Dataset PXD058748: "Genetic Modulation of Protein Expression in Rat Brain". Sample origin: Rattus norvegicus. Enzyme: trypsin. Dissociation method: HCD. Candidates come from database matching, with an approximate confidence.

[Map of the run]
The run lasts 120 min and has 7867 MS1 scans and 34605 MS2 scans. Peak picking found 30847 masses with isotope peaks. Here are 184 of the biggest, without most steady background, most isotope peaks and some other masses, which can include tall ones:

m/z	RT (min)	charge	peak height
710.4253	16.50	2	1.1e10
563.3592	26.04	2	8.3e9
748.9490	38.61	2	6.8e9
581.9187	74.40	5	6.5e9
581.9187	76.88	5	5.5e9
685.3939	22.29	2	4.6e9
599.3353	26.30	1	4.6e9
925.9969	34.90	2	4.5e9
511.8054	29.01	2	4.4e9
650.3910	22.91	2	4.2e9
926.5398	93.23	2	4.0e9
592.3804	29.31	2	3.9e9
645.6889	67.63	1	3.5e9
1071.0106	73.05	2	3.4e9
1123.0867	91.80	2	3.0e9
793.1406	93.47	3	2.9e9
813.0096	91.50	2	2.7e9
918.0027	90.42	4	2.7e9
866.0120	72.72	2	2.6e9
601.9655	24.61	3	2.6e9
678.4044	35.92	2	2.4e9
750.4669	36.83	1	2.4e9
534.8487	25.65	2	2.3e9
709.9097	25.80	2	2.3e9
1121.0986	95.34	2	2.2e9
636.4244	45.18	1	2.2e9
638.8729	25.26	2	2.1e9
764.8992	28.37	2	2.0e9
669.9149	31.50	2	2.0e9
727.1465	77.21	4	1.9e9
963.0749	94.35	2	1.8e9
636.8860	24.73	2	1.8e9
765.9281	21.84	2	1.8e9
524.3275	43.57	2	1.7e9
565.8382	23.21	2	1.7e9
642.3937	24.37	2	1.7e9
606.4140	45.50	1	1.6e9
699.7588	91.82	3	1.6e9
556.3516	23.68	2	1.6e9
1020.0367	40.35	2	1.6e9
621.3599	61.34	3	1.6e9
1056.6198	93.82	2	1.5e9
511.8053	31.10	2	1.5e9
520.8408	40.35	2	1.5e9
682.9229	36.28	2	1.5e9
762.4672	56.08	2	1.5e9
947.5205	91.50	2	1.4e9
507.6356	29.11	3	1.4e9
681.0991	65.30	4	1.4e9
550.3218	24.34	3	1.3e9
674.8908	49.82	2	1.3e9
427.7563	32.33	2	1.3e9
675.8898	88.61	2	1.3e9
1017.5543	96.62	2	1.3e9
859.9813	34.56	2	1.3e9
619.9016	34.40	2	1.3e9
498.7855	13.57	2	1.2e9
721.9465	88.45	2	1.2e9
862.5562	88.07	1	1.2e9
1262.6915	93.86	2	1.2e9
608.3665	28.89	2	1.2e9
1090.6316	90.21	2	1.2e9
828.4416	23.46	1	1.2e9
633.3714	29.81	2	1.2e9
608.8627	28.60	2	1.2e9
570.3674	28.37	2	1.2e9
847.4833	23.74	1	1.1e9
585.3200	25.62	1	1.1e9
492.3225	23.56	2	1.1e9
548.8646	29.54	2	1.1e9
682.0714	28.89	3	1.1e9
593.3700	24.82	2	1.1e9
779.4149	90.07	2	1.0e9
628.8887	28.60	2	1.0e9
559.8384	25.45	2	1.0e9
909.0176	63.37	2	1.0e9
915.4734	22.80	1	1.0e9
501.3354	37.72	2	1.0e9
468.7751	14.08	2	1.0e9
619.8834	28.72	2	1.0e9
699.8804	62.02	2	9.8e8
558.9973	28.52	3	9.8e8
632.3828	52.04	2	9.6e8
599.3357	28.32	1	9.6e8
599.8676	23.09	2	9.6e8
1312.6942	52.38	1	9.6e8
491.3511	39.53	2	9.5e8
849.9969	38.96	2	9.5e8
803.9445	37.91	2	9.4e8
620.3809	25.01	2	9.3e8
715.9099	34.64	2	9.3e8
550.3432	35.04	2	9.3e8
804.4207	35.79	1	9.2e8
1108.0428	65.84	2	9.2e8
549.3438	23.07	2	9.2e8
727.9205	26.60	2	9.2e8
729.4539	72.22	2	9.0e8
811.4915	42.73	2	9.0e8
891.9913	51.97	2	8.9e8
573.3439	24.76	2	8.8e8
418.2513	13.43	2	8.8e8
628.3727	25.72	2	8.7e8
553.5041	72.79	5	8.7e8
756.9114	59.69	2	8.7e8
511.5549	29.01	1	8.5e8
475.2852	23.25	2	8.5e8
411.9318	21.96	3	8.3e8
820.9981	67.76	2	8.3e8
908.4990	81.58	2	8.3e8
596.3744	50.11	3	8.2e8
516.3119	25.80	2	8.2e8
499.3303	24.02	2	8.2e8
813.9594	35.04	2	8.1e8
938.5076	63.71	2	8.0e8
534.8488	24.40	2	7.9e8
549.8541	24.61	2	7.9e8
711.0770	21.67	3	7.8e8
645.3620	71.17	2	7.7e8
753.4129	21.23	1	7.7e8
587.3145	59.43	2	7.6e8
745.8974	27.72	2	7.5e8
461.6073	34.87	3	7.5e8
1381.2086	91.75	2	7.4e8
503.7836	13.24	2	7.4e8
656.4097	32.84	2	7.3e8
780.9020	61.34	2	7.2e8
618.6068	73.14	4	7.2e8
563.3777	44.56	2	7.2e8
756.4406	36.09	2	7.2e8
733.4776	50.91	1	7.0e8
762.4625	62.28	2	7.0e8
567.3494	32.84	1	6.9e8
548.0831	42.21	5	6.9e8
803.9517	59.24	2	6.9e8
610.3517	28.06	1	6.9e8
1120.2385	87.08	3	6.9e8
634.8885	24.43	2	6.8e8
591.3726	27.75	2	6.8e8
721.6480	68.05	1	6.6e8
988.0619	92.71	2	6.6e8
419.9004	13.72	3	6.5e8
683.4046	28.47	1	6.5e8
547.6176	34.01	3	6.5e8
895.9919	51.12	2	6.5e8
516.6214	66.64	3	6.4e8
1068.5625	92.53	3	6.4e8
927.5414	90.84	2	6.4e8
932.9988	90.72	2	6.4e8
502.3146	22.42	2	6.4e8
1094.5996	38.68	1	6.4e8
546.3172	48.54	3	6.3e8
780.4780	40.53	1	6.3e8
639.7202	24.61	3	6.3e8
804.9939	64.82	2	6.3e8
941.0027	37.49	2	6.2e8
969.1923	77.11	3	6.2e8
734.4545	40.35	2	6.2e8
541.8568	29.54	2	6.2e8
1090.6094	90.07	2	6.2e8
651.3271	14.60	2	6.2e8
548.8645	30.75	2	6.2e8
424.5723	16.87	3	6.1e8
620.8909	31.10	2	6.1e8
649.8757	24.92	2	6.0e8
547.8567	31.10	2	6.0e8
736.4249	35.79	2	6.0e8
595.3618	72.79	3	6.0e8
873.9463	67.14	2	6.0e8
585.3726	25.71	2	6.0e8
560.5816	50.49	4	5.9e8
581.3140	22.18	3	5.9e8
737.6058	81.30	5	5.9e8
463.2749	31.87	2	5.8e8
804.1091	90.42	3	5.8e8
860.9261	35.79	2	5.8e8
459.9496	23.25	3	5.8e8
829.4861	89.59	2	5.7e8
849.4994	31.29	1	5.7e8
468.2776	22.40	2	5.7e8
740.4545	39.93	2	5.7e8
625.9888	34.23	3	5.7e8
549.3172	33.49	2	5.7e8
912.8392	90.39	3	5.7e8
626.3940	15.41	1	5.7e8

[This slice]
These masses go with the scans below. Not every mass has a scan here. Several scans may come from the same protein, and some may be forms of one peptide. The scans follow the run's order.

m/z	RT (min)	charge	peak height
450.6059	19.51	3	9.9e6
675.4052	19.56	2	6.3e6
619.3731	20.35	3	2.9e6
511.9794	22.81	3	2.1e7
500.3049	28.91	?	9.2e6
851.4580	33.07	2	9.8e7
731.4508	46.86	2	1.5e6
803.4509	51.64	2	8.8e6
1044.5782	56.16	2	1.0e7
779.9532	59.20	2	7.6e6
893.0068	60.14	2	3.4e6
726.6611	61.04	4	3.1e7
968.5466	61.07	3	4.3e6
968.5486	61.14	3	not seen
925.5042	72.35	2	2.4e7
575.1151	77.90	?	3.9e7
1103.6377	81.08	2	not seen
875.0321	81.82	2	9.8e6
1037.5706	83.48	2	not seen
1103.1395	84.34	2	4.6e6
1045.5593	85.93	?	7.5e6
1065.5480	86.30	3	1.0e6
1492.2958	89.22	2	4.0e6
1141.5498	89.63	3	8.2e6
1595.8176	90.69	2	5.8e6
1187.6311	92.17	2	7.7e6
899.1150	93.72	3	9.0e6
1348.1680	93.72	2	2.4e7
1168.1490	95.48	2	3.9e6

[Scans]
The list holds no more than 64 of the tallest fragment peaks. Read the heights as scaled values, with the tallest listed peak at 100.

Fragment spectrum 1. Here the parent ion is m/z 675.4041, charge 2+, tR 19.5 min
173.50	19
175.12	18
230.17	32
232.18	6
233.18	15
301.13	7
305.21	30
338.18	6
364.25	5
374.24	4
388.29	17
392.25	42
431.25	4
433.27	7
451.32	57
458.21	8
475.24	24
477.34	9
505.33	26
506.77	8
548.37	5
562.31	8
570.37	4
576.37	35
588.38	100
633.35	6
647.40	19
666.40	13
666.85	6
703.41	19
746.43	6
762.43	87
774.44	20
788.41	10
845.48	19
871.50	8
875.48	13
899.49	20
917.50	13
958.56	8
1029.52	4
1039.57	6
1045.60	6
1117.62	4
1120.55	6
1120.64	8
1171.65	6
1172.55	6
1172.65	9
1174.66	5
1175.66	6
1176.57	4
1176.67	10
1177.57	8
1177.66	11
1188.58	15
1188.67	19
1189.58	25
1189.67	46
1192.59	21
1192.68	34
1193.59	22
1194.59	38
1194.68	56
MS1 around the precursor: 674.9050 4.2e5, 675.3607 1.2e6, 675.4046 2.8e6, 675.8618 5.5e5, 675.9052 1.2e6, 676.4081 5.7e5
Best hit: [+304.2071]-SIAADHK[+304.2071]
P(correct): 99%
Other candidates: nothing close
Marked peaks:
mz,ion
451.32,y1
588.38,y2
703.41,y3
774.44,y4
845.48,y5
958.56,y6
392.25,b1
505.33,b2
576.37,b3
647.40,b4
762.43,b5
899.49,b6
570.37,y2-H2O
364.25,a1
477.34,a2
548.37,a3
871.50,a6
666.40,precursor-H2O++
305.21,intact tag

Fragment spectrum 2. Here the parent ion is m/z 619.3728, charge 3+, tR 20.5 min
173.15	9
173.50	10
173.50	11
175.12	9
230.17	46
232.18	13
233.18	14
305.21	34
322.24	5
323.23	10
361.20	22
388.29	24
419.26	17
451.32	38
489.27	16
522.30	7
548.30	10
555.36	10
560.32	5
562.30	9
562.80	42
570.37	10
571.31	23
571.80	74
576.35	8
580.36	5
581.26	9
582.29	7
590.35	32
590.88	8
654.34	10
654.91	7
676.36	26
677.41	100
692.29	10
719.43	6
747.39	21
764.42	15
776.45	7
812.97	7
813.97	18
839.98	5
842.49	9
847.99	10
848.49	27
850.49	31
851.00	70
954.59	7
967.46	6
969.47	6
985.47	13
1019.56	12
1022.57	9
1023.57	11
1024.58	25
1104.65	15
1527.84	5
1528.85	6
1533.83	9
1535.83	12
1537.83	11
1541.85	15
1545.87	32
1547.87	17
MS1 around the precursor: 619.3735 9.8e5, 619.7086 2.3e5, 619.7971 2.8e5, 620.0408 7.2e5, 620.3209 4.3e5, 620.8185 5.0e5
Best hit: [+304.2071]-NEQAK[+304.2071]PEK[+304.2071]
P(correct): 99%
Other candidates: nothing close
Marked peaks:
mz,ion
451.32,y1
580.36,y2
677.41,y3
555.36,y4++
590.88,y5++
654.91,y6++
719.43,y7++
419.26,b1
548.30,b2
676.36,b3
747.39,b4
590.35,b5++
305.21,intact tag

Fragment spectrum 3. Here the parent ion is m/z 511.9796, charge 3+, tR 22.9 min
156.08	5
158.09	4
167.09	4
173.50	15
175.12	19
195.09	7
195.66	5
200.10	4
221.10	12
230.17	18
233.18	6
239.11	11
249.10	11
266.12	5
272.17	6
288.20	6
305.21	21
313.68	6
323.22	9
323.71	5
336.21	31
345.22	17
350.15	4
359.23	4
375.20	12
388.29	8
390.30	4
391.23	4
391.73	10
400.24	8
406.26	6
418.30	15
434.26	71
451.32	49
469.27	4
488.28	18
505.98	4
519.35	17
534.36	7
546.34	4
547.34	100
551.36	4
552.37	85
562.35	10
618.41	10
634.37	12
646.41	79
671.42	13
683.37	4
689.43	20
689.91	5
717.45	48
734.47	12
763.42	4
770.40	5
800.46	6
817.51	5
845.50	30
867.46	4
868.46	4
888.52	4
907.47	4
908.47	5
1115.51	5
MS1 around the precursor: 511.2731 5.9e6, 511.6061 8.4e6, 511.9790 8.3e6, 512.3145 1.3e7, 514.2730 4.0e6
Best hit: [+304.2071]-EIVAQHTK[+304.2071]
P(correct): 99%
Other candidates: nothing close
Marked peaks:
mz,ion
451.32,y1
552.37,y2
689.43,y3
345.22,y3++
888.52,y5
434.26,b1
547.34,b2
646.41,b3
717.45,b4
845.50,b5
534.36,y2-H2O
671.42,y3-H2O
336.21,y3-H2O++
800.46,y4-NH3
400.24,y4-H2O++
406.26,a1
519.35,a2
618.41,a3
817.51,a5
505.98,precursor-H2O+++
200.10,int(AQ)
221.10,int(HT-H2O)
239.11,int(HT)
266.12,int(QH)
305.21,intact tag
Likely interfering peptide: [+304.2071]-ITDESGHLAER/3 at m/z 511.27, with y1 175.12, y3 375.20, y4 488.28, b3 634.37, b4 763.42, b6 907.47

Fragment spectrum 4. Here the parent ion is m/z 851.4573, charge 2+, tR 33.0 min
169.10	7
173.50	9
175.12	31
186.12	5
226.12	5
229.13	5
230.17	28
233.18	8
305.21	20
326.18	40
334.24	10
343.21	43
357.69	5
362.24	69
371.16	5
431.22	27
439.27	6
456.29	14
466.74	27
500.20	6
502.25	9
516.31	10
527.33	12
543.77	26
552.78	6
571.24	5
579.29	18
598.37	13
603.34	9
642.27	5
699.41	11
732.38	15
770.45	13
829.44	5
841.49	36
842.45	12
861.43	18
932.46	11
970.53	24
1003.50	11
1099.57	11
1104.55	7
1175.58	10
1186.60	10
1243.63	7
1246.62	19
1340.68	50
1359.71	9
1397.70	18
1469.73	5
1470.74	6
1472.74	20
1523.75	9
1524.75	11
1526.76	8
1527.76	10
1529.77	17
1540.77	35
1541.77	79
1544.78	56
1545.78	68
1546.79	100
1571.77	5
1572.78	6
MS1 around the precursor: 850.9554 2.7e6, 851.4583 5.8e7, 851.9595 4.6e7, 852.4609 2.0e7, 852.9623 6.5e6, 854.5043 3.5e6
Best hit: [+304.2071]-GPGSEEAATAALPAR
P(correct): 99%
Other candidates: nothing close
Marked peaks:
mz,ion
175.12,y1
343.21,y3
456.29,y4
527.33,y5
598.37,y6
699.41,y7
770.45,y8
841.49,y9
970.53,y10
1099.57,y11
1186.60,y12
1243.63,y13
1340.68,y14
362.24,b1
516.31,b3
603.34,b4
732.38,b5
861.43,b6
932.46,b7
1003.50,b8
1104.55,b9
1175.58,b10
1246.62,b11
1359.71,b12
229.13,y2-NH3
326.18,y3-NH3
439.27,y4-NH3
334.24,a1
842.45,precursor-H2O++
169.10,int(PA)
371.16,int(PGSE)
500.20,int(PGSEE)
571.24,int(PGSEEA)
305.21,intact tag

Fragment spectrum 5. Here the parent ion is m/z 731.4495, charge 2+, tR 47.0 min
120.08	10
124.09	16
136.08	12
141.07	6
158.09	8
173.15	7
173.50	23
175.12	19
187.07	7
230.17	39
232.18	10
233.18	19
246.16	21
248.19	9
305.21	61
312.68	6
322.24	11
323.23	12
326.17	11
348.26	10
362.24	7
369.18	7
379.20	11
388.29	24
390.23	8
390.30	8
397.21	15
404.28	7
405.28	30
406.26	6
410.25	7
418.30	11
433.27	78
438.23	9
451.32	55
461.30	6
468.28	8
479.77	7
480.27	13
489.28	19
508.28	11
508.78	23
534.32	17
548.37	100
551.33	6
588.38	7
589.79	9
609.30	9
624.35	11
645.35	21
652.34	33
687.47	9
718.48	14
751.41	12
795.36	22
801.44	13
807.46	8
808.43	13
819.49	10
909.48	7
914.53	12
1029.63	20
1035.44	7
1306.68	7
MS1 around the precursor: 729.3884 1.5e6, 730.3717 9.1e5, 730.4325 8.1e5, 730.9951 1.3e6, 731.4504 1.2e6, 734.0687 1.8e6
Best hit: unassigned

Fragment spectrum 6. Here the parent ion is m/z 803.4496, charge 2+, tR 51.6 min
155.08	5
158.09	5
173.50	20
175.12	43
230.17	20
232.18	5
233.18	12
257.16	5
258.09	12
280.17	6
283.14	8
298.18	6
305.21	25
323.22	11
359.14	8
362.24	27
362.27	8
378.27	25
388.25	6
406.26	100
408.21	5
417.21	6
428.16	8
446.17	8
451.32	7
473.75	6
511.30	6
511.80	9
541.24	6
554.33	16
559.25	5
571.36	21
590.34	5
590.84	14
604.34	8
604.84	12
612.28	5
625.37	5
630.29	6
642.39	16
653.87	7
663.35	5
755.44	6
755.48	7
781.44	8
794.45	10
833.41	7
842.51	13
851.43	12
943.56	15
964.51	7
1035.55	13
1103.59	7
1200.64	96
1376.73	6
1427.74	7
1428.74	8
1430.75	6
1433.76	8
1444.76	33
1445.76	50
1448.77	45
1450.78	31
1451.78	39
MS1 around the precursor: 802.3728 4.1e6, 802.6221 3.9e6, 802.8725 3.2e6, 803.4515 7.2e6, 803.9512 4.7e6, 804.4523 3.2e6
Best hit: [+304.2071]-TPC[+57.0215]TSIAPSLVR
P(correct): 99%
Other candidates: nothing close
Marked peaks:
mz,ion
175.12,y1
571.36,y5
642.39,y6
755.48,y7
842.51,y8
943.56,y9
1103.59,y10
1200.64,y11
406.26,b1
663.35,b3
851.43,b5
964.51,b6
1035.55,b7
158.09,y1-NH3
257.16,y2-NH3
554.33,y5-NH3
625.37,y6-NH3
833.41,b5-H2O
378.27,a1
794.45,precursor-H2O++
258.09,int(PC[+57.0215])
280.17,int(PSL-H2O)
298.18,int(PSL)
359.14,int(PC[+57.0215]T)
446.17,int(PC[+57.0215]TS)
559.25,int(PC[+57.0215]TSI)
630.29,int(PC[+57.0215]TSIA)
305.21,intact tag

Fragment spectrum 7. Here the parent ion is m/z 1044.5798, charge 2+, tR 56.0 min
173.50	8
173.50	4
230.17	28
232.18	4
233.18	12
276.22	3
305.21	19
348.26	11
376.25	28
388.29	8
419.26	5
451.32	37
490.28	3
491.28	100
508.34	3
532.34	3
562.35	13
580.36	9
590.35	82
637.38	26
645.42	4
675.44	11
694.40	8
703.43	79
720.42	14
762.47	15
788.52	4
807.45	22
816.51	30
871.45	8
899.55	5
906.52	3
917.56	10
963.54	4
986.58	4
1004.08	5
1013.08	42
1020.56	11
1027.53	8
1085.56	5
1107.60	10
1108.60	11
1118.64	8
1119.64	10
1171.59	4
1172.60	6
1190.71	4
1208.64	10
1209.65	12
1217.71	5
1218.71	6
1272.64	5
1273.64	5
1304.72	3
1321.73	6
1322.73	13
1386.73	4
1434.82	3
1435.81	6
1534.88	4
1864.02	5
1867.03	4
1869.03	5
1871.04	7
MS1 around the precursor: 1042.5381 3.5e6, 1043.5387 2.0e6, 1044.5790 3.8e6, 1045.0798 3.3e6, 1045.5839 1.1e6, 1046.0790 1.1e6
Best hit: [+304.2071]-ADVIITSGGVSM[+15.9949]GEK[+304.2071]
P(correct): 99%
Other candidates: nothing close
Marked peaks:
mz,ion
451.32,y1
580.36,y2
637.38,y3
871.45,y5
1027.53,y7
1171.59,y9
1272.64,y10
376.25,b1
491.28,b2
590.35,b3
703.43,b4
816.51,b5
917.56,b6
1118.64,b9
1217.71,b10
720.42,y4-CH4SO
807.45,y5-CH4SO
906.52,y6-CH4SO
963.54,y7-CH4SO
1020.56,y8-CH4SO
1107.60,y9-CH4SO
1208.64,y10-CH4SO
1321.73,y11-CH4SO
1434.82,y12-CH4SO
899.55,b6-H2O
986.58,b7-H2O
348.26,a1
562.35,a3
675.44,a4
788.52,a5
305.21,intact tag
1108.60,y9-CH4SO 13C
1119.64,b9 13C
1209.65,y10-CH4SO 13C
1218.71,b10 13C
1273.64,y10 13C

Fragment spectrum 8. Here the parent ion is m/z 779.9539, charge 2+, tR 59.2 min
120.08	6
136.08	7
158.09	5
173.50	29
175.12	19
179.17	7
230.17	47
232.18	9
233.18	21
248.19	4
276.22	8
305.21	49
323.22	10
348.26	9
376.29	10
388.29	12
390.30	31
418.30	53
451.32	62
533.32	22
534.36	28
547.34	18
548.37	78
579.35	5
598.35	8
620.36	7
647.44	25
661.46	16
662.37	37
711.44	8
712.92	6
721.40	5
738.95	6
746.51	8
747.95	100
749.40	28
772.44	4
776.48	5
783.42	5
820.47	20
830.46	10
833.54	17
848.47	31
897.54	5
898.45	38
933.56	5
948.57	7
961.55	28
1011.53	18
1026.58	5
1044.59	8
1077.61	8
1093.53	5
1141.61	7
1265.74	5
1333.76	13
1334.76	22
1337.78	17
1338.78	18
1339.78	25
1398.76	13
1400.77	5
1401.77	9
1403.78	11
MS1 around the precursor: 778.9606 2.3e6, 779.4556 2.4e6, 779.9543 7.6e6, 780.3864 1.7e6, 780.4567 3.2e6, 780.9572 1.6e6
Best hit: [+304.2071]-LEDSVLM[+15.9949]K[+304.2071]
P(correct): 99%
Other candidates: nothing close
Marked peaks:
mz,ion
451.32,y1
598.35,y2
711.44,y3
897.54,y5
1141.61,y7
418.30,b1
547.34,b2
662.37,b3
749.40,b4
848.47,b5
961.55,b6
534.36,y2-CH4SO
647.44,y3-CH4SO
746.51,y4-CH4SO
833.54,y5-CH4SO
948.57,y6-CH4SO
1077.61,y7-CH4SO
830.46,b5-H2O
1044.59,b7-CH4SO
390.30,a1
721.40,a4
820.47,a5
933.56,a6
747.95,precursor-CH4SO++
305.21,intact tag

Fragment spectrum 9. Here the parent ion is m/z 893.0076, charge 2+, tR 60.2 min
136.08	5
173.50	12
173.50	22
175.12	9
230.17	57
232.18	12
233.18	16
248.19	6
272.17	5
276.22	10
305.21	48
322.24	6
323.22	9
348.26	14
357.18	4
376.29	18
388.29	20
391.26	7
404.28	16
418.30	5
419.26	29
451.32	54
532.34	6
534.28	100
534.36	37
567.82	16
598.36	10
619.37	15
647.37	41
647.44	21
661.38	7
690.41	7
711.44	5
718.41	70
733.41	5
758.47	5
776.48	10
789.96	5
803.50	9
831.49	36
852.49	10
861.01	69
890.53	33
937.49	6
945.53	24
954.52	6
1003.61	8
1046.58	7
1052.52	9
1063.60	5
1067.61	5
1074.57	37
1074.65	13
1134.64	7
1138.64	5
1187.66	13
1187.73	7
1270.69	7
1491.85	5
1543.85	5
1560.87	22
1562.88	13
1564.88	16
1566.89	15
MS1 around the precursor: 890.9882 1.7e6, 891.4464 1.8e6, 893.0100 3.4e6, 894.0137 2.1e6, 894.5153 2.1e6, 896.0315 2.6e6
Best hit: [+304.2071]-NDIAINELM[+15.9949]K[+304.2071]
P(correct): 99%
Other candidates: nothing close
Marked peaks:
mz,ion
451.32,y1
598.36,y2
711.44,y3
954.52,y5
1067.61,y6
1138.64,y7
419.26,b1
534.28,b2
647.37,b3
718.41,b4
831.49,b5
945.53,b6
1074.57,b7
1187.66,b8
534.36,y2-CH4SO
647.44,y3-CH4SO
776.48,y4-CH4SO
890.53,y5-CH4SO
937.49,y5-NH3
1003.61,y6-CH4SO
1074.65,y7-CH4SO
1187.73,y8-CH4SO
1270.69,b9-CH4SO
391.26,a1
619.37,a3
690.41,a4
803.50,a5
1046.58,a7
861.01,precursor-CH4SO++
357.18,int(INE)
305.21,intact tag

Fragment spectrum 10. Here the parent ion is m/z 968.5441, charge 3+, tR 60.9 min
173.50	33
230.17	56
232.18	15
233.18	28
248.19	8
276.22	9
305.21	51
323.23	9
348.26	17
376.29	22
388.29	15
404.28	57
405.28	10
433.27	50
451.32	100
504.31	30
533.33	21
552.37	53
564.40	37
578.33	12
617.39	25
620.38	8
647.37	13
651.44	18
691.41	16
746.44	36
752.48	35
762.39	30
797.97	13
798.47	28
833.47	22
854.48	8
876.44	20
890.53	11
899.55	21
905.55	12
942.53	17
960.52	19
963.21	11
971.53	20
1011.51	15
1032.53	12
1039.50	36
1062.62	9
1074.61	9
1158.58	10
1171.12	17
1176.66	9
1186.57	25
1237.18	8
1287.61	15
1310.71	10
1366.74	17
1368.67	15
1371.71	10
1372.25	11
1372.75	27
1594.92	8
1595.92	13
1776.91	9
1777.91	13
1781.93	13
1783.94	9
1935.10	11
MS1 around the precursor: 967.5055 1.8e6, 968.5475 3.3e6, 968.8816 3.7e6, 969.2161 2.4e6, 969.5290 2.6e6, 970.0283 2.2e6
Best hit: [+304.2071]-QALESHPLEPGRPLPSPNDLK[+304.2071]
P(correct): 99%
Other candidates: nothing close
Marked peaks:
mz,ion
451.32,y1
564.40,y2
890.53,y5
1074.61,y7
1594.92,y12
797.97,y12++
433.27,b1
504.31,b2
617.39,b3
746.44,b4
833.47,b5
405.28,a1
305.21,intact tag
1595.92,y12 13C

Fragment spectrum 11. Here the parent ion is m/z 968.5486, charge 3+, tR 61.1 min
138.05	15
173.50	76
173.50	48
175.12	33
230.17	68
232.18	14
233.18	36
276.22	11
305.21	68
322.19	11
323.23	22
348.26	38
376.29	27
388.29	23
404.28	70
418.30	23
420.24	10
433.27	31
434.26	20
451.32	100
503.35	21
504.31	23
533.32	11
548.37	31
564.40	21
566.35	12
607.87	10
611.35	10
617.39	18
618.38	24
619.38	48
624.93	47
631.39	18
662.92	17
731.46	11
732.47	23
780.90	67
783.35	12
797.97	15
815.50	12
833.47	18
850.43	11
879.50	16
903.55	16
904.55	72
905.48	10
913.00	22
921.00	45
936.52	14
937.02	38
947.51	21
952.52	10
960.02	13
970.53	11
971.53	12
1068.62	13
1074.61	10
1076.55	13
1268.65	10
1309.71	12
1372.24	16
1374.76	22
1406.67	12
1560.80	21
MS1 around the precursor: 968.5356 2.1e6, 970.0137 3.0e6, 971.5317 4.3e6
Same precursor as scan 10 and at about the same time. Recurring here: scan 10's b1, b2, b3, b5, y1, y2, y7 and y12++.
Best hit: [+304.2071]-QALESHPLEPGRPLPSPNDLK[+304.2071]
P(correct): 90%
Other candidates: nothing close
Marked peaks:
mz,ion
451.32,y1
564.40,y2
1074.61,y7
797.97,y12++
433.27,b1
504.31,b2
617.39,b3
833.47,b5
970.53,b6
1309.71,b9
952.52,b6-H2O
305.21,intact tag
971.53,b6 13C

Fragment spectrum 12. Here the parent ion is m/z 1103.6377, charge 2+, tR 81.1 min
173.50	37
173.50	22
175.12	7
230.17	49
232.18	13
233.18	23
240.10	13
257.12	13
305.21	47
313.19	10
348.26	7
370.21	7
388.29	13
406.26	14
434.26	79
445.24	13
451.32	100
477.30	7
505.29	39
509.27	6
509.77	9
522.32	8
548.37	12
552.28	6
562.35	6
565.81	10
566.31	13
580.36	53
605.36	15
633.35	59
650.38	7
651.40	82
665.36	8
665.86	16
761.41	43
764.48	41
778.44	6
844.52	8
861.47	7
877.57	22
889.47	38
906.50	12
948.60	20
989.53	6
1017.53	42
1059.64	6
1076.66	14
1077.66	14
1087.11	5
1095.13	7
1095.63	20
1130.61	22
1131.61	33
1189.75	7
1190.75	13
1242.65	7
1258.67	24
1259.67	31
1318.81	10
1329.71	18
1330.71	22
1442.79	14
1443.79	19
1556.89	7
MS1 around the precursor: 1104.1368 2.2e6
Best hit: [+304.2071]-EAQQQQLQALIAEK[+304.2071]
P(correct): 99%
Other candidates: nothing close
Marked peaks:
mz,ion
451.32,y1
580.36,y2
651.40,y3
764.48,y4
877.57,y5
948.60,y6
1076.66,y7
1189.75,y8
434.26,b1
505.29,b2
633.35,b3
761.41,b4
889.47,b5
1017.53,b6
1130.61,b7
1258.67,b8
1329.71,b9
1442.79,b10
562.35,y2-H2O
1059.64,y7-NH3
1556.89,y11-NH3
406.26,a1
477.30,a2
605.36,a3
861.47,a5
989.53,a6
1095.13,precursor-NH3++
257.12,int(QQ)
313.19,int(LQA)
370.21,int(QQL)
305.21,intact tag
1077.66,y7 13C
1259.67,b8 13C
1330.71,b9 13C
1443.79,b10 13C

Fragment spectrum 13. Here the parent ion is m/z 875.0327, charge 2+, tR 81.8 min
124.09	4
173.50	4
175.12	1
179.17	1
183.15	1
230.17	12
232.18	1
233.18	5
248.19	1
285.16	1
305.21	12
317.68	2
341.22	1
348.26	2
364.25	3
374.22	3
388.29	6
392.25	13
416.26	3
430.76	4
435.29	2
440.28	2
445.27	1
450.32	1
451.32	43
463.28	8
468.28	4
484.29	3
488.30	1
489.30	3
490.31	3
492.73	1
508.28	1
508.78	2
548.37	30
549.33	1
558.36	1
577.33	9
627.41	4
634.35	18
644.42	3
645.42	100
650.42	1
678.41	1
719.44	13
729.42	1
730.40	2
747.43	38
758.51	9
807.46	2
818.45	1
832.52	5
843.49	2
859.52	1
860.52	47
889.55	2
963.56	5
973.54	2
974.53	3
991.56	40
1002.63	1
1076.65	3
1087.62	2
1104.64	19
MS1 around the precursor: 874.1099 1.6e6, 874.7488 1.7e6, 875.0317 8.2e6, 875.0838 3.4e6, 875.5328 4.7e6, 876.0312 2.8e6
Best hit: [+304.2071]-SANGLLMLPPK[+304.2071]
P(correct): 99%
Other candidates: nothing close
Marked peaks:
mz,ion
451.32,y1
548.37,y2
645.42,y3
758.51,y4
889.55,y5
1002.63,y6
558.36,y7++
392.25,b1
463.28,b2
577.33,b3
634.35,b4
747.43,b5
860.52,b6
991.56,b7
1104.64,b8
627.41,y3-H2O
729.42,b5-H2O
730.40,b5-NH3
843.49,b6-NH3
973.54,b7-H2O
974.53,b7-NH3
1087.62,b8-NH3
364.25,a1
435.29,a2
549.33,a3
719.44,a5
832.52,a6
963.56,a7
1076.65,a8
285.16,int(NGL)
305.21,intact tag

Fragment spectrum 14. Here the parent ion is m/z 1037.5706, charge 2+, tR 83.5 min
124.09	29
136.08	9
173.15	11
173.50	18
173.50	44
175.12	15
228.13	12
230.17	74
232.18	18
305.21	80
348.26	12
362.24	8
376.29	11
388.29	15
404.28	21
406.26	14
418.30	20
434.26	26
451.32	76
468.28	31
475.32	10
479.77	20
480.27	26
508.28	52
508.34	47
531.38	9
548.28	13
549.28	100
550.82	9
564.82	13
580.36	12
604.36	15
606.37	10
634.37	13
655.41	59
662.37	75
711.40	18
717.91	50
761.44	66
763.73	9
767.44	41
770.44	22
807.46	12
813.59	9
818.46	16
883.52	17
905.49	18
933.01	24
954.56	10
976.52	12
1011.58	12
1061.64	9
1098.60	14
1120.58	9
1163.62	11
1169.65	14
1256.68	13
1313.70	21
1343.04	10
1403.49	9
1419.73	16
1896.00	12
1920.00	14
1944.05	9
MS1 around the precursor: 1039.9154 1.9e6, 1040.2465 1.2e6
Best hit: [+304.2071]-EDLVGSASGALDFGK[+304.2071]
P(correct): 99%
Other candidates: nothing close
Marked peaks:
mz,ion
451.32,y1
508.34,y2
655.41,y3
770.44,y4
883.52,y5
954.56,y6
1011.58,y7
1098.60,y8
1169.65,y9
1256.68,y10
1313.70,y11
434.26,b1
549.28,b2
662.37,b3
761.44,b4
818.46,b5
905.49,b6
976.52,b7
1120.58,b9
1419.73,b12
406.26,a1
634.37,a3
305.21,intact tag

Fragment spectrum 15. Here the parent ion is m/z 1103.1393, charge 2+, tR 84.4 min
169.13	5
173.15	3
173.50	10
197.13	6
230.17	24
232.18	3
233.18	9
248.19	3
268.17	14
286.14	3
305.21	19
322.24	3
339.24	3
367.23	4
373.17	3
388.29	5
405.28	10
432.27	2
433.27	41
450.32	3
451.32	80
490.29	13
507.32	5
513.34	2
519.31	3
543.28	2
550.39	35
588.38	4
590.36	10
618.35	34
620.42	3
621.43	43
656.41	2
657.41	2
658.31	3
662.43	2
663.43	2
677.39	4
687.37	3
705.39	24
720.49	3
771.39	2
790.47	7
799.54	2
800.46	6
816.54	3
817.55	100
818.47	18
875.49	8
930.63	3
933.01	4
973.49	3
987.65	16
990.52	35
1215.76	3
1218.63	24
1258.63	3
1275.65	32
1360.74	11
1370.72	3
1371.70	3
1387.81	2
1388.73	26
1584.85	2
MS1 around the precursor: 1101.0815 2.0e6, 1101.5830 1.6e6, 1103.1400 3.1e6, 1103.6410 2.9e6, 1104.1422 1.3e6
Best hit: [+304.2071]-QGQSLGDLDGIPVAVK[+304.2071]
P(correct): 99%
Other candidates: nothing close
Marked peaks:
mz,ion
451.32,y1
550.39,y2
621.43,y3
720.49,y4
817.55,y5
930.63,y6
987.65,y7
1215.76,y9
1387.81,y11
433.27,b1
490.29,b2
618.35,b3
705.39,b4
818.47,b5
875.49,b6
990.52,b7
1218.63,b9
1275.65,b10
1388.73,b11
1584.85,b13
687.37,b4-H2O
800.46,b5-H2O
973.49,b7-NH3
1258.63,b10-NH3
1370.72,b11-H2O
1371.70,b11-NH3
405.28,a1
590.36,a3
677.39,a4
790.47,a5
1360.74,a11
169.13,int(PV-CO)
197.13,int(PV)
268.17,int(GIP)
286.14,int(LGD)
367.23,int(GIPV)
373.17,int(SLGD)
305.21,intact tag

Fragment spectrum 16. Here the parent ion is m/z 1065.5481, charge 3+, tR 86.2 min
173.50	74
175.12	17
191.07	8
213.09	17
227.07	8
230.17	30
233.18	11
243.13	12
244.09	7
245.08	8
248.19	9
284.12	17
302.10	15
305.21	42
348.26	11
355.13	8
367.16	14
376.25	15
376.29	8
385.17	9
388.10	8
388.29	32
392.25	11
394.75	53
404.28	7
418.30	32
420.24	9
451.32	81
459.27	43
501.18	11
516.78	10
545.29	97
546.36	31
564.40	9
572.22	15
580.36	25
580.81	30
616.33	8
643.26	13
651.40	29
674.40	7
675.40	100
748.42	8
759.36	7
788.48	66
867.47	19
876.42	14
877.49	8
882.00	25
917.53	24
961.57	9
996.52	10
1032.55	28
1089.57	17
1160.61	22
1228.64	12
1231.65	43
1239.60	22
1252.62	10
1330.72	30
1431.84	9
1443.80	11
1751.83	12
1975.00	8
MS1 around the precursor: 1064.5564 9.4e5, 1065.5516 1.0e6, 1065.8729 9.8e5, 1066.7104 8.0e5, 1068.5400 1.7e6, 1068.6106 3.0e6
Best hit: [+304.2071]-LGAELEDGAAVLPDATQGGEESEAEK[+304.2071]
P(correct): 99%
Other candidates: nothing close
Marked peaks:
mz,ion
451.32,y1
580.36,y2
651.40,y3
867.47,y5
996.52,y6
1239.60,y9
1751.83,y14
876.42,y14++
418.30,b1
546.36,b3
675.40,b4
788.48,b5
917.53,b6
1032.55,b7
1089.57,b8
1160.61,b9
1231.65,b10
1330.72,b11
1443.80,b12
213.09,int(PD)
227.07,int(ED-H2O)
243.13,int(EL)
244.09,int(DGA)
245.08,int(ED)
284.12,int(PDA)
302.10,int(EDG)
385.17,int(PDAT)
305.21,intact tag

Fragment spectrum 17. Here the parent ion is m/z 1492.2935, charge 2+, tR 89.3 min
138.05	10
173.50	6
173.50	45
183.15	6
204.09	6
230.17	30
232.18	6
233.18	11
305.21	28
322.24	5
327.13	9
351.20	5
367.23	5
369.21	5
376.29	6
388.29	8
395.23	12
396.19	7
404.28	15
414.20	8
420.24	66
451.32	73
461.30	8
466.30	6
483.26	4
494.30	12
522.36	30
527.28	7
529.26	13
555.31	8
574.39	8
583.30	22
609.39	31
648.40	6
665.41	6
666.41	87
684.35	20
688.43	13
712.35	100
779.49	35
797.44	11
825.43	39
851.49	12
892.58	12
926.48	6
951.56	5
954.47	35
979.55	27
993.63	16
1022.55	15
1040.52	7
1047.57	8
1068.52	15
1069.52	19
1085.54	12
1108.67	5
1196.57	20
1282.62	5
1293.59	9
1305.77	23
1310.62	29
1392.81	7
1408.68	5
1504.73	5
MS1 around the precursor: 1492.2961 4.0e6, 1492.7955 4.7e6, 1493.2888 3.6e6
Best hit: [+304.2071]-DYEIENQNPLASPTNTLLGSAK[+304.2071]
P(correct): 99%
Other candidates: nothing close
Marked peaks:
mz,ion
451.32,y1
522.36,y2
609.39,y3
666.41,y4
779.49,y5
892.58,y6
993.63,y7
1305.77,y10
1392.81,y11
420.24,b1
583.30,b2
712.35,b3
825.43,b4
954.47,b5
1068.52,b6
1196.57,b7
1310.62,b8
648.40,y4-H2O
1293.59,b8-NH3
555.31,a2
684.35,a3
797.44,a4
926.48,a5
1040.52,a6
1282.62,a8
369.21,int(PLAS)
414.20,int(PTNT)
527.28,int(PTNTL)
305.21,intact tag
1069.52,b6 13C

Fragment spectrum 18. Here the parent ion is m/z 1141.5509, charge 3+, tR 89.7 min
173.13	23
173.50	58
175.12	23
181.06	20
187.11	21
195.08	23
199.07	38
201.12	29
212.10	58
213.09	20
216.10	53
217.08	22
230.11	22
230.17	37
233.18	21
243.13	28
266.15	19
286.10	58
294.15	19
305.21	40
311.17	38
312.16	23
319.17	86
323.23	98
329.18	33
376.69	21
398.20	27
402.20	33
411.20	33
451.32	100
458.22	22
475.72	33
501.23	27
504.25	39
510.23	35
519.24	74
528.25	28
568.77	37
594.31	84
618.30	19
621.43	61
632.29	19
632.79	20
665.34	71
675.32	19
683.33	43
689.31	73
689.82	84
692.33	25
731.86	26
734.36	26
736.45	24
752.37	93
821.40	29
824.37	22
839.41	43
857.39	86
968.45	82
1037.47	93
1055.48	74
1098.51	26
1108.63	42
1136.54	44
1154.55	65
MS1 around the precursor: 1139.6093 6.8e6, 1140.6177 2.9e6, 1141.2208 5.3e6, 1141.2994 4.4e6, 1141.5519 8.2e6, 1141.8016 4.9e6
Best hit: [+304.2071]-NMNC[+57.0215]IEM[+15.9949]GGNPLENSGFEPGAFDGLK[+304.2071]
P(correct): 60%
Other candidates: other, probability 40%
Marked peaks:
mz,ion
451.32,y1
621.43,y3
736.45,y4
1108.63,y8
824.37,b4
305.21,intact tag

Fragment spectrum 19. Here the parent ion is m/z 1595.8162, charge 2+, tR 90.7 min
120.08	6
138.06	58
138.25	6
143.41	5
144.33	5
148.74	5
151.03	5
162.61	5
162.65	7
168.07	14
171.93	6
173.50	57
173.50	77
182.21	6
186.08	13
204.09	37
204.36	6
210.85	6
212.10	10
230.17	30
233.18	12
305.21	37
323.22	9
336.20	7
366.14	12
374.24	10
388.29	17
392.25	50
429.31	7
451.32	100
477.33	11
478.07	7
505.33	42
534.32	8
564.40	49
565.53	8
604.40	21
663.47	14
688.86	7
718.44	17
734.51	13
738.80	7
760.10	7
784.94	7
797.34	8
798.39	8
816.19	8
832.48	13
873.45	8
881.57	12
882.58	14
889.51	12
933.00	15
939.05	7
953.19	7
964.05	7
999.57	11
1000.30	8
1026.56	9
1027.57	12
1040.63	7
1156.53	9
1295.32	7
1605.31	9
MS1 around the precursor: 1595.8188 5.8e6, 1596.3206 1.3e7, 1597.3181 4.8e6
Best hit: [+304.2071]-SIVNNGHSFNVEFDDSQDFAVLK[+304.2071]
P(correct): 99%
Other candidates: nothing close
Marked peaks:
mz,ion
451.32,y1
564.40,y2
663.47,y3
734.51,y4
881.57,y5
392.25,b1
505.33,b2
604.40,b3
718.44,b4
832.48,b5
889.51,b6
1026.56,b7
477.33,a2
120.08,immonium F
305.21,intact tag

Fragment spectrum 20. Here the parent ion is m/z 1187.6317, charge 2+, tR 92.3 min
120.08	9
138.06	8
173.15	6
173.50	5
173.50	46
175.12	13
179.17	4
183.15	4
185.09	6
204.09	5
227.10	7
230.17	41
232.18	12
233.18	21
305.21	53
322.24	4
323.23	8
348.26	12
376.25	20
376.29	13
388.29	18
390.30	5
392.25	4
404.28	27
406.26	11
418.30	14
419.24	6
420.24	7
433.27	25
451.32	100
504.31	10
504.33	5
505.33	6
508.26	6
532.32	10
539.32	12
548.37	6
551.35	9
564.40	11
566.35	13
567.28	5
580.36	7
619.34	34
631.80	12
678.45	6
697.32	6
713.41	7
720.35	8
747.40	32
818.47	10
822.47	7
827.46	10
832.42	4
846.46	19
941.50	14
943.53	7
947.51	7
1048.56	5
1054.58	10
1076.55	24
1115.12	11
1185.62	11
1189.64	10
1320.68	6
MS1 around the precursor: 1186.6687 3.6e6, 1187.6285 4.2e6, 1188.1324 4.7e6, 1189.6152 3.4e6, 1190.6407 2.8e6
Best hit: [+304.2071]-QADQVTEIMLNNFDK[+304.2071]
P(correct): 99%
Other candidates: nothing close
Marked peaks:
mz,ion
451.32,y1
566.35,y2
713.41,y3
827.46,y4
941.50,y5
1054.58,y6
1185.62,y7
433.27,b1
504.31,b2
619.34,b3
747.40,b4
846.46,b5
947.51,b6
1076.55,b7
1189.64,b8
1320.68,b9
818.47,a5
1048.56,a7
120.08,immonium F
305.21,intact tag

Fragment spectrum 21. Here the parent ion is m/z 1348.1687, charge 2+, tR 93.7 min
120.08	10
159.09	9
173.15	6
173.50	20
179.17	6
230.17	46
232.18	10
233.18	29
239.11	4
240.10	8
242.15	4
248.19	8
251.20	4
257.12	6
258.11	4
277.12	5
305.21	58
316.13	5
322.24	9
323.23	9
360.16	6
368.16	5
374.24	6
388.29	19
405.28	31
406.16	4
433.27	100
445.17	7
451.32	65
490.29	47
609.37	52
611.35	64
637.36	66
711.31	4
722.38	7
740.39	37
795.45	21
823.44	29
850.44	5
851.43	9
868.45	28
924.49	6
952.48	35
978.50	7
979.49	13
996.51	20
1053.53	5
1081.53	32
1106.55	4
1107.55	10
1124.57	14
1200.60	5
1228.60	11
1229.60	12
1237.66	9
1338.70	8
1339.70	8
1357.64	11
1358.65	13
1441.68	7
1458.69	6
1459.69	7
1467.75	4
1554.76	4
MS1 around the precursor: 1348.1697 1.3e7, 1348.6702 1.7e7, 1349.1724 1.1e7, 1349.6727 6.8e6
Best hit: [+304.2071]-QGFWEEFETLQQQEC[+57.0215]K[+304.2071]
P(correct): 99%
Other candidates: nothing close
Marked peaks:
mz,ion
451.32,y1
611.35,y2
740.39,y3
868.45,y4
996.51,y5
1124.57,y6
1237.66,y7
1338.70,y8
1467.75,y9
433.27,b1
490.29,b2
637.36,b3
823.44,b4
952.48,b5
1081.53,b6
1228.60,b7
1357.64,b8
1458.69,b9
722.38,y3-H2O
850.44,y4-H2O
851.43,y4-NH3
978.50,y5-H2O
979.49,y5-NH3
1106.55,y6-H2O
1107.55,y6-NH3
405.28,a1
609.37,a3
795.45,a4
924.49,a5
1053.53,a6
1200.60,a7
240.10,int(QE-H2O)
242.15,int(LQ)
257.12,int(QQ)
258.11,int(QE)
277.12,int(EF)
316.13,int(WE)
406.16,int(EEF)
445.17,int(WEE)
120.08,immonium F
159.09,immonium W
305.21,intact tag
1229.60,b7 13C
1339.70,y8 13C
1358.65,b8 13C
1459.69,b9 13C

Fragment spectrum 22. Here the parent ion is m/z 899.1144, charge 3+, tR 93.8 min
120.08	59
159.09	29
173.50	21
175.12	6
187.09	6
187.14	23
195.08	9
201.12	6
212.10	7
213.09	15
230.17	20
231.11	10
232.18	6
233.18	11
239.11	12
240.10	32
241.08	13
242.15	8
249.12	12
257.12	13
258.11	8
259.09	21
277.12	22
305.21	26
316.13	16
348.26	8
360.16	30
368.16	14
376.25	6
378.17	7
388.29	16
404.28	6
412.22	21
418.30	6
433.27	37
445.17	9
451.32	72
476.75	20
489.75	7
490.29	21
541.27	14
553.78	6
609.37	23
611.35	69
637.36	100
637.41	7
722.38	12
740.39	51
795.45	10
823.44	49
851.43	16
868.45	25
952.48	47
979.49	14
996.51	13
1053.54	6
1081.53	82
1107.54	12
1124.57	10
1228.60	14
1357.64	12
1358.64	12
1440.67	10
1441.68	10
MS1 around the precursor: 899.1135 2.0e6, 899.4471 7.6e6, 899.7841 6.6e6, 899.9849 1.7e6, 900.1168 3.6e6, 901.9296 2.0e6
The same neutral mass as scan 21, in a different charge state and at about the same time. Shared peaks include that scan's b7, b8, y1, y2, y3, y4, y5 and y6.
Best hit: [+304.2071]-QGFWEEFETLQQQEC[+57.0215]K[+304.2071]
P(correct): 99%
Other candidates: nothing close
Marked peaks:
mz,ion
451.32,y1
611.35,y2
740.39,y3
868.45,y4
996.51,y5
1124.57,y6
433.27,b1
490.29,b2
637.36,b3
823.44,b4
952.48,b5
1081.53,b6
1228.60,b7
1357.64,b8
722.38,y3-H2O
851.43,y4-NH3
979.49,y5-NH3
489.75,y5-H2O++
1107.54,y6-NH3
553.78,y6-H2O++
1440.67,b9-H2O
609.37,a3
795.45,a4
1053.54,a6
240.10,int(QE-H2O)
241.08,int(EE-H2O)
242.15,int(LQ)
249.12,int(EF-CO)
257.12,int(QQ)
258.11,int(QE)
259.09,int(EE)
277.12,int(EF)
316.13,int(WE)
360.16,int(FET-H2O)
378.17,int(FET)
445.17,int(WEE)
120.08,immonium F
159.09,immonium W
305.21,intact tag
1358.64,b8 13C
1441.68,b9-H2O 13C

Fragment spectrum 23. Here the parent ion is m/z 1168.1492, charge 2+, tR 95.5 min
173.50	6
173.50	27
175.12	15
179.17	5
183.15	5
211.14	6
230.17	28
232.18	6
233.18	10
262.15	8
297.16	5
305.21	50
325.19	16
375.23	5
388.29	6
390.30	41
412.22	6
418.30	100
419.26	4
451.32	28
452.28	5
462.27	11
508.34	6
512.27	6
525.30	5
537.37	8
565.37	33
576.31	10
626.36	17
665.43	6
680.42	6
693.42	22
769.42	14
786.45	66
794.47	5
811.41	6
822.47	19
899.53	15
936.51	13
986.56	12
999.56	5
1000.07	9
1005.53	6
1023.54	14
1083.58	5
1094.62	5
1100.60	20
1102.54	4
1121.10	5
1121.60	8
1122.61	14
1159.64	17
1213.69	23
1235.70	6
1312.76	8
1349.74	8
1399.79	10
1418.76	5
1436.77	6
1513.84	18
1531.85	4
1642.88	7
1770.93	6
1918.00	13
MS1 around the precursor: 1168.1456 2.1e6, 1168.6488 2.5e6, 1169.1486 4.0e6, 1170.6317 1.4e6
Best hit: [+304.2071]-LFQENSVLNSLPLNSLSR
P(correct): 99%
Other candidates: nothing close
Marked peaks:
mz,ion
175.12,y1
262.15,y2
375.23,y3
462.27,y4
576.31,y5
786.45,y7
899.53,y8
986.56,y9
1100.60,y10
1213.69,y11
1312.76,y12
1399.79,y13
1513.84,y14
1642.88,y15
1770.93,y16
1918.00,y17
418.30,b1
565.37,b2
693.42,b3
822.47,b4
936.51,b5
1023.54,b6
1122.61,b7
1235.70,b8
1349.74,b9
1436.77,b10
769.42,y7-NH3
1083.58,y10-NH3
1005.53,b6-H2O
1418.76,b10-H2O
1531.85,b11-H2O
390.30,a1
537.37,a2
665.43,a3
794.47,a4
1094.62,a7
1159.64,precursor-NH3++
183.15,int(LP-CO)
211.14,int(LP)
325.19,int(PLN)
412.22,int(NSLP)
525.30,int(PLNSL)
305.21,intact tag

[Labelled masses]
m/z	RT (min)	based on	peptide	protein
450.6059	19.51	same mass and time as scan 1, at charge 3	[+304.2071]-SIAADHK[+304.2071]	Nucleoporin SEH1 (A6IXW2)
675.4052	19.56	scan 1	[+304.2071]-SIAADHK[+304.2071]	Nucleoporin SEH1 (A6IXW2)
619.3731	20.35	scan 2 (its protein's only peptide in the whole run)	[+304.2071]-NEQAK[+304.2071]PEK[+304.2071]	Pja1 (rests on one peptide)
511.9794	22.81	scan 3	[+304.2071]-EIVAQHTK[+304.2071]	Plcb4
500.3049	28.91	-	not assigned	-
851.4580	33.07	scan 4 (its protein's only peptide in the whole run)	[+304.2071]-GPGSEEAATAALPAR	Ap3b2 (rests on one peptide)
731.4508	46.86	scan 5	not assigned	-
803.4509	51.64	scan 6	[+304.2071]-TPC[+57.0215]TSIAPSLVR	Dgkq
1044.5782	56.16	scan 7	[+304.2071]-ADVIITSGGVSM[+15.9949]GEK[+304.2071]	Gphn
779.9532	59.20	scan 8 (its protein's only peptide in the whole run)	[+304.2071]-LEDSVLM[+15.9949]K[+304.2071]	Arhgap21 (rests on one peptide)
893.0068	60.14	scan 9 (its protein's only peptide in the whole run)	[+304.2071]-NDIAINELM[+15.9949]K[+304.2071]	Psmd7 (rests on one peptide)
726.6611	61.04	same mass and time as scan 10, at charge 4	[+304.2071]-QALESHPLEPGRPLPSPNDLK[+304.2071]	Plcb4
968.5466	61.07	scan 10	[+304.2071]-QALESHPLEPGRPLPSPNDLK[+304.2071]	Plcb4
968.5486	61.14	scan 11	[+304.2071]-QALESHPLEPGRPLPSPNDLK[+304.2071]	Plcb4
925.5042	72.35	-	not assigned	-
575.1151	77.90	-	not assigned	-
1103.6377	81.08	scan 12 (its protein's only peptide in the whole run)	[+304.2071]-EAQQQQLQALIAEK[+304.2071]	Ift20 (rests on one peptide)
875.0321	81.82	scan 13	[+304.2071]-SANGLLMLPPK[+304.2071]	Gphn
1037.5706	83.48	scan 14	[+304.2071]-EDLVGSASGALDFGK[+304.2071]	Acan
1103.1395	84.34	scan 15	[+304.2071]-QGQSLGDLDGIPVAVK[+304.2071]	Qrsl1
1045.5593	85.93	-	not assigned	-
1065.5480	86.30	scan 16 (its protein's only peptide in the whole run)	[+304.2071]-LGAELEDGAAVLPDATQGGEESEAEK[+304.2071]	Palm3 (rests on one peptide)
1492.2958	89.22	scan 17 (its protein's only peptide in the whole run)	[+304.2071]-DYEIENQNPLASPTNTLLGSAK[+304.2071]	Nufip2 (rests on one peptide)
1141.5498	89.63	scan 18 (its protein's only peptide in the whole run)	[+304.2071]-NMNC[+57.0215]IEM[+15.9949]GGNPLENSGFEPGAFDGLK[+304.2071] (uncertain)	Bgn, if the peptide is right (rests on one peptide)
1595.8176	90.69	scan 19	[+304.2071]-SIVNNGHSFNVEFDDSQDFAVLK[+304.2071]	Ca2
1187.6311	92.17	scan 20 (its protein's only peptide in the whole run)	[+304.2071]-QADQVTEIMLNNFDK[+304.2071]	Vamp5 (rests on one peptide)
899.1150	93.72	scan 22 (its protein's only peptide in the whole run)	[+304.2071]-QGFWEEFETLQQQEC[+57.0215]K[+304.2071]	Ptpn11 (rests on one peptide)
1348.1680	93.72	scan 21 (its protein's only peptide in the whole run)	[+304.2071]-QGFWEEFETLQQQEC[+57.0215]K[+304.2071]	Ptpn11 (rests on one peptide)
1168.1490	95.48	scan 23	[+304.2071]-LFQENSVLNSLPLNSLSR	Atp6ap2

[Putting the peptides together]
- Scans 3, 10 and 11: 2 peptides of 1-phosphatidylinositol 4,5-bisphosphate phosphodiesterase (Plcb4, D4A8C5). These scans cover residues 435-455 and 1027-1034 of its 1206 residues.
- Scans 7 and 13: 2 peptides of Gephyrin (Gphn, Q03555). These scans cover residues 597-611 and 737-747 of its 768 residues.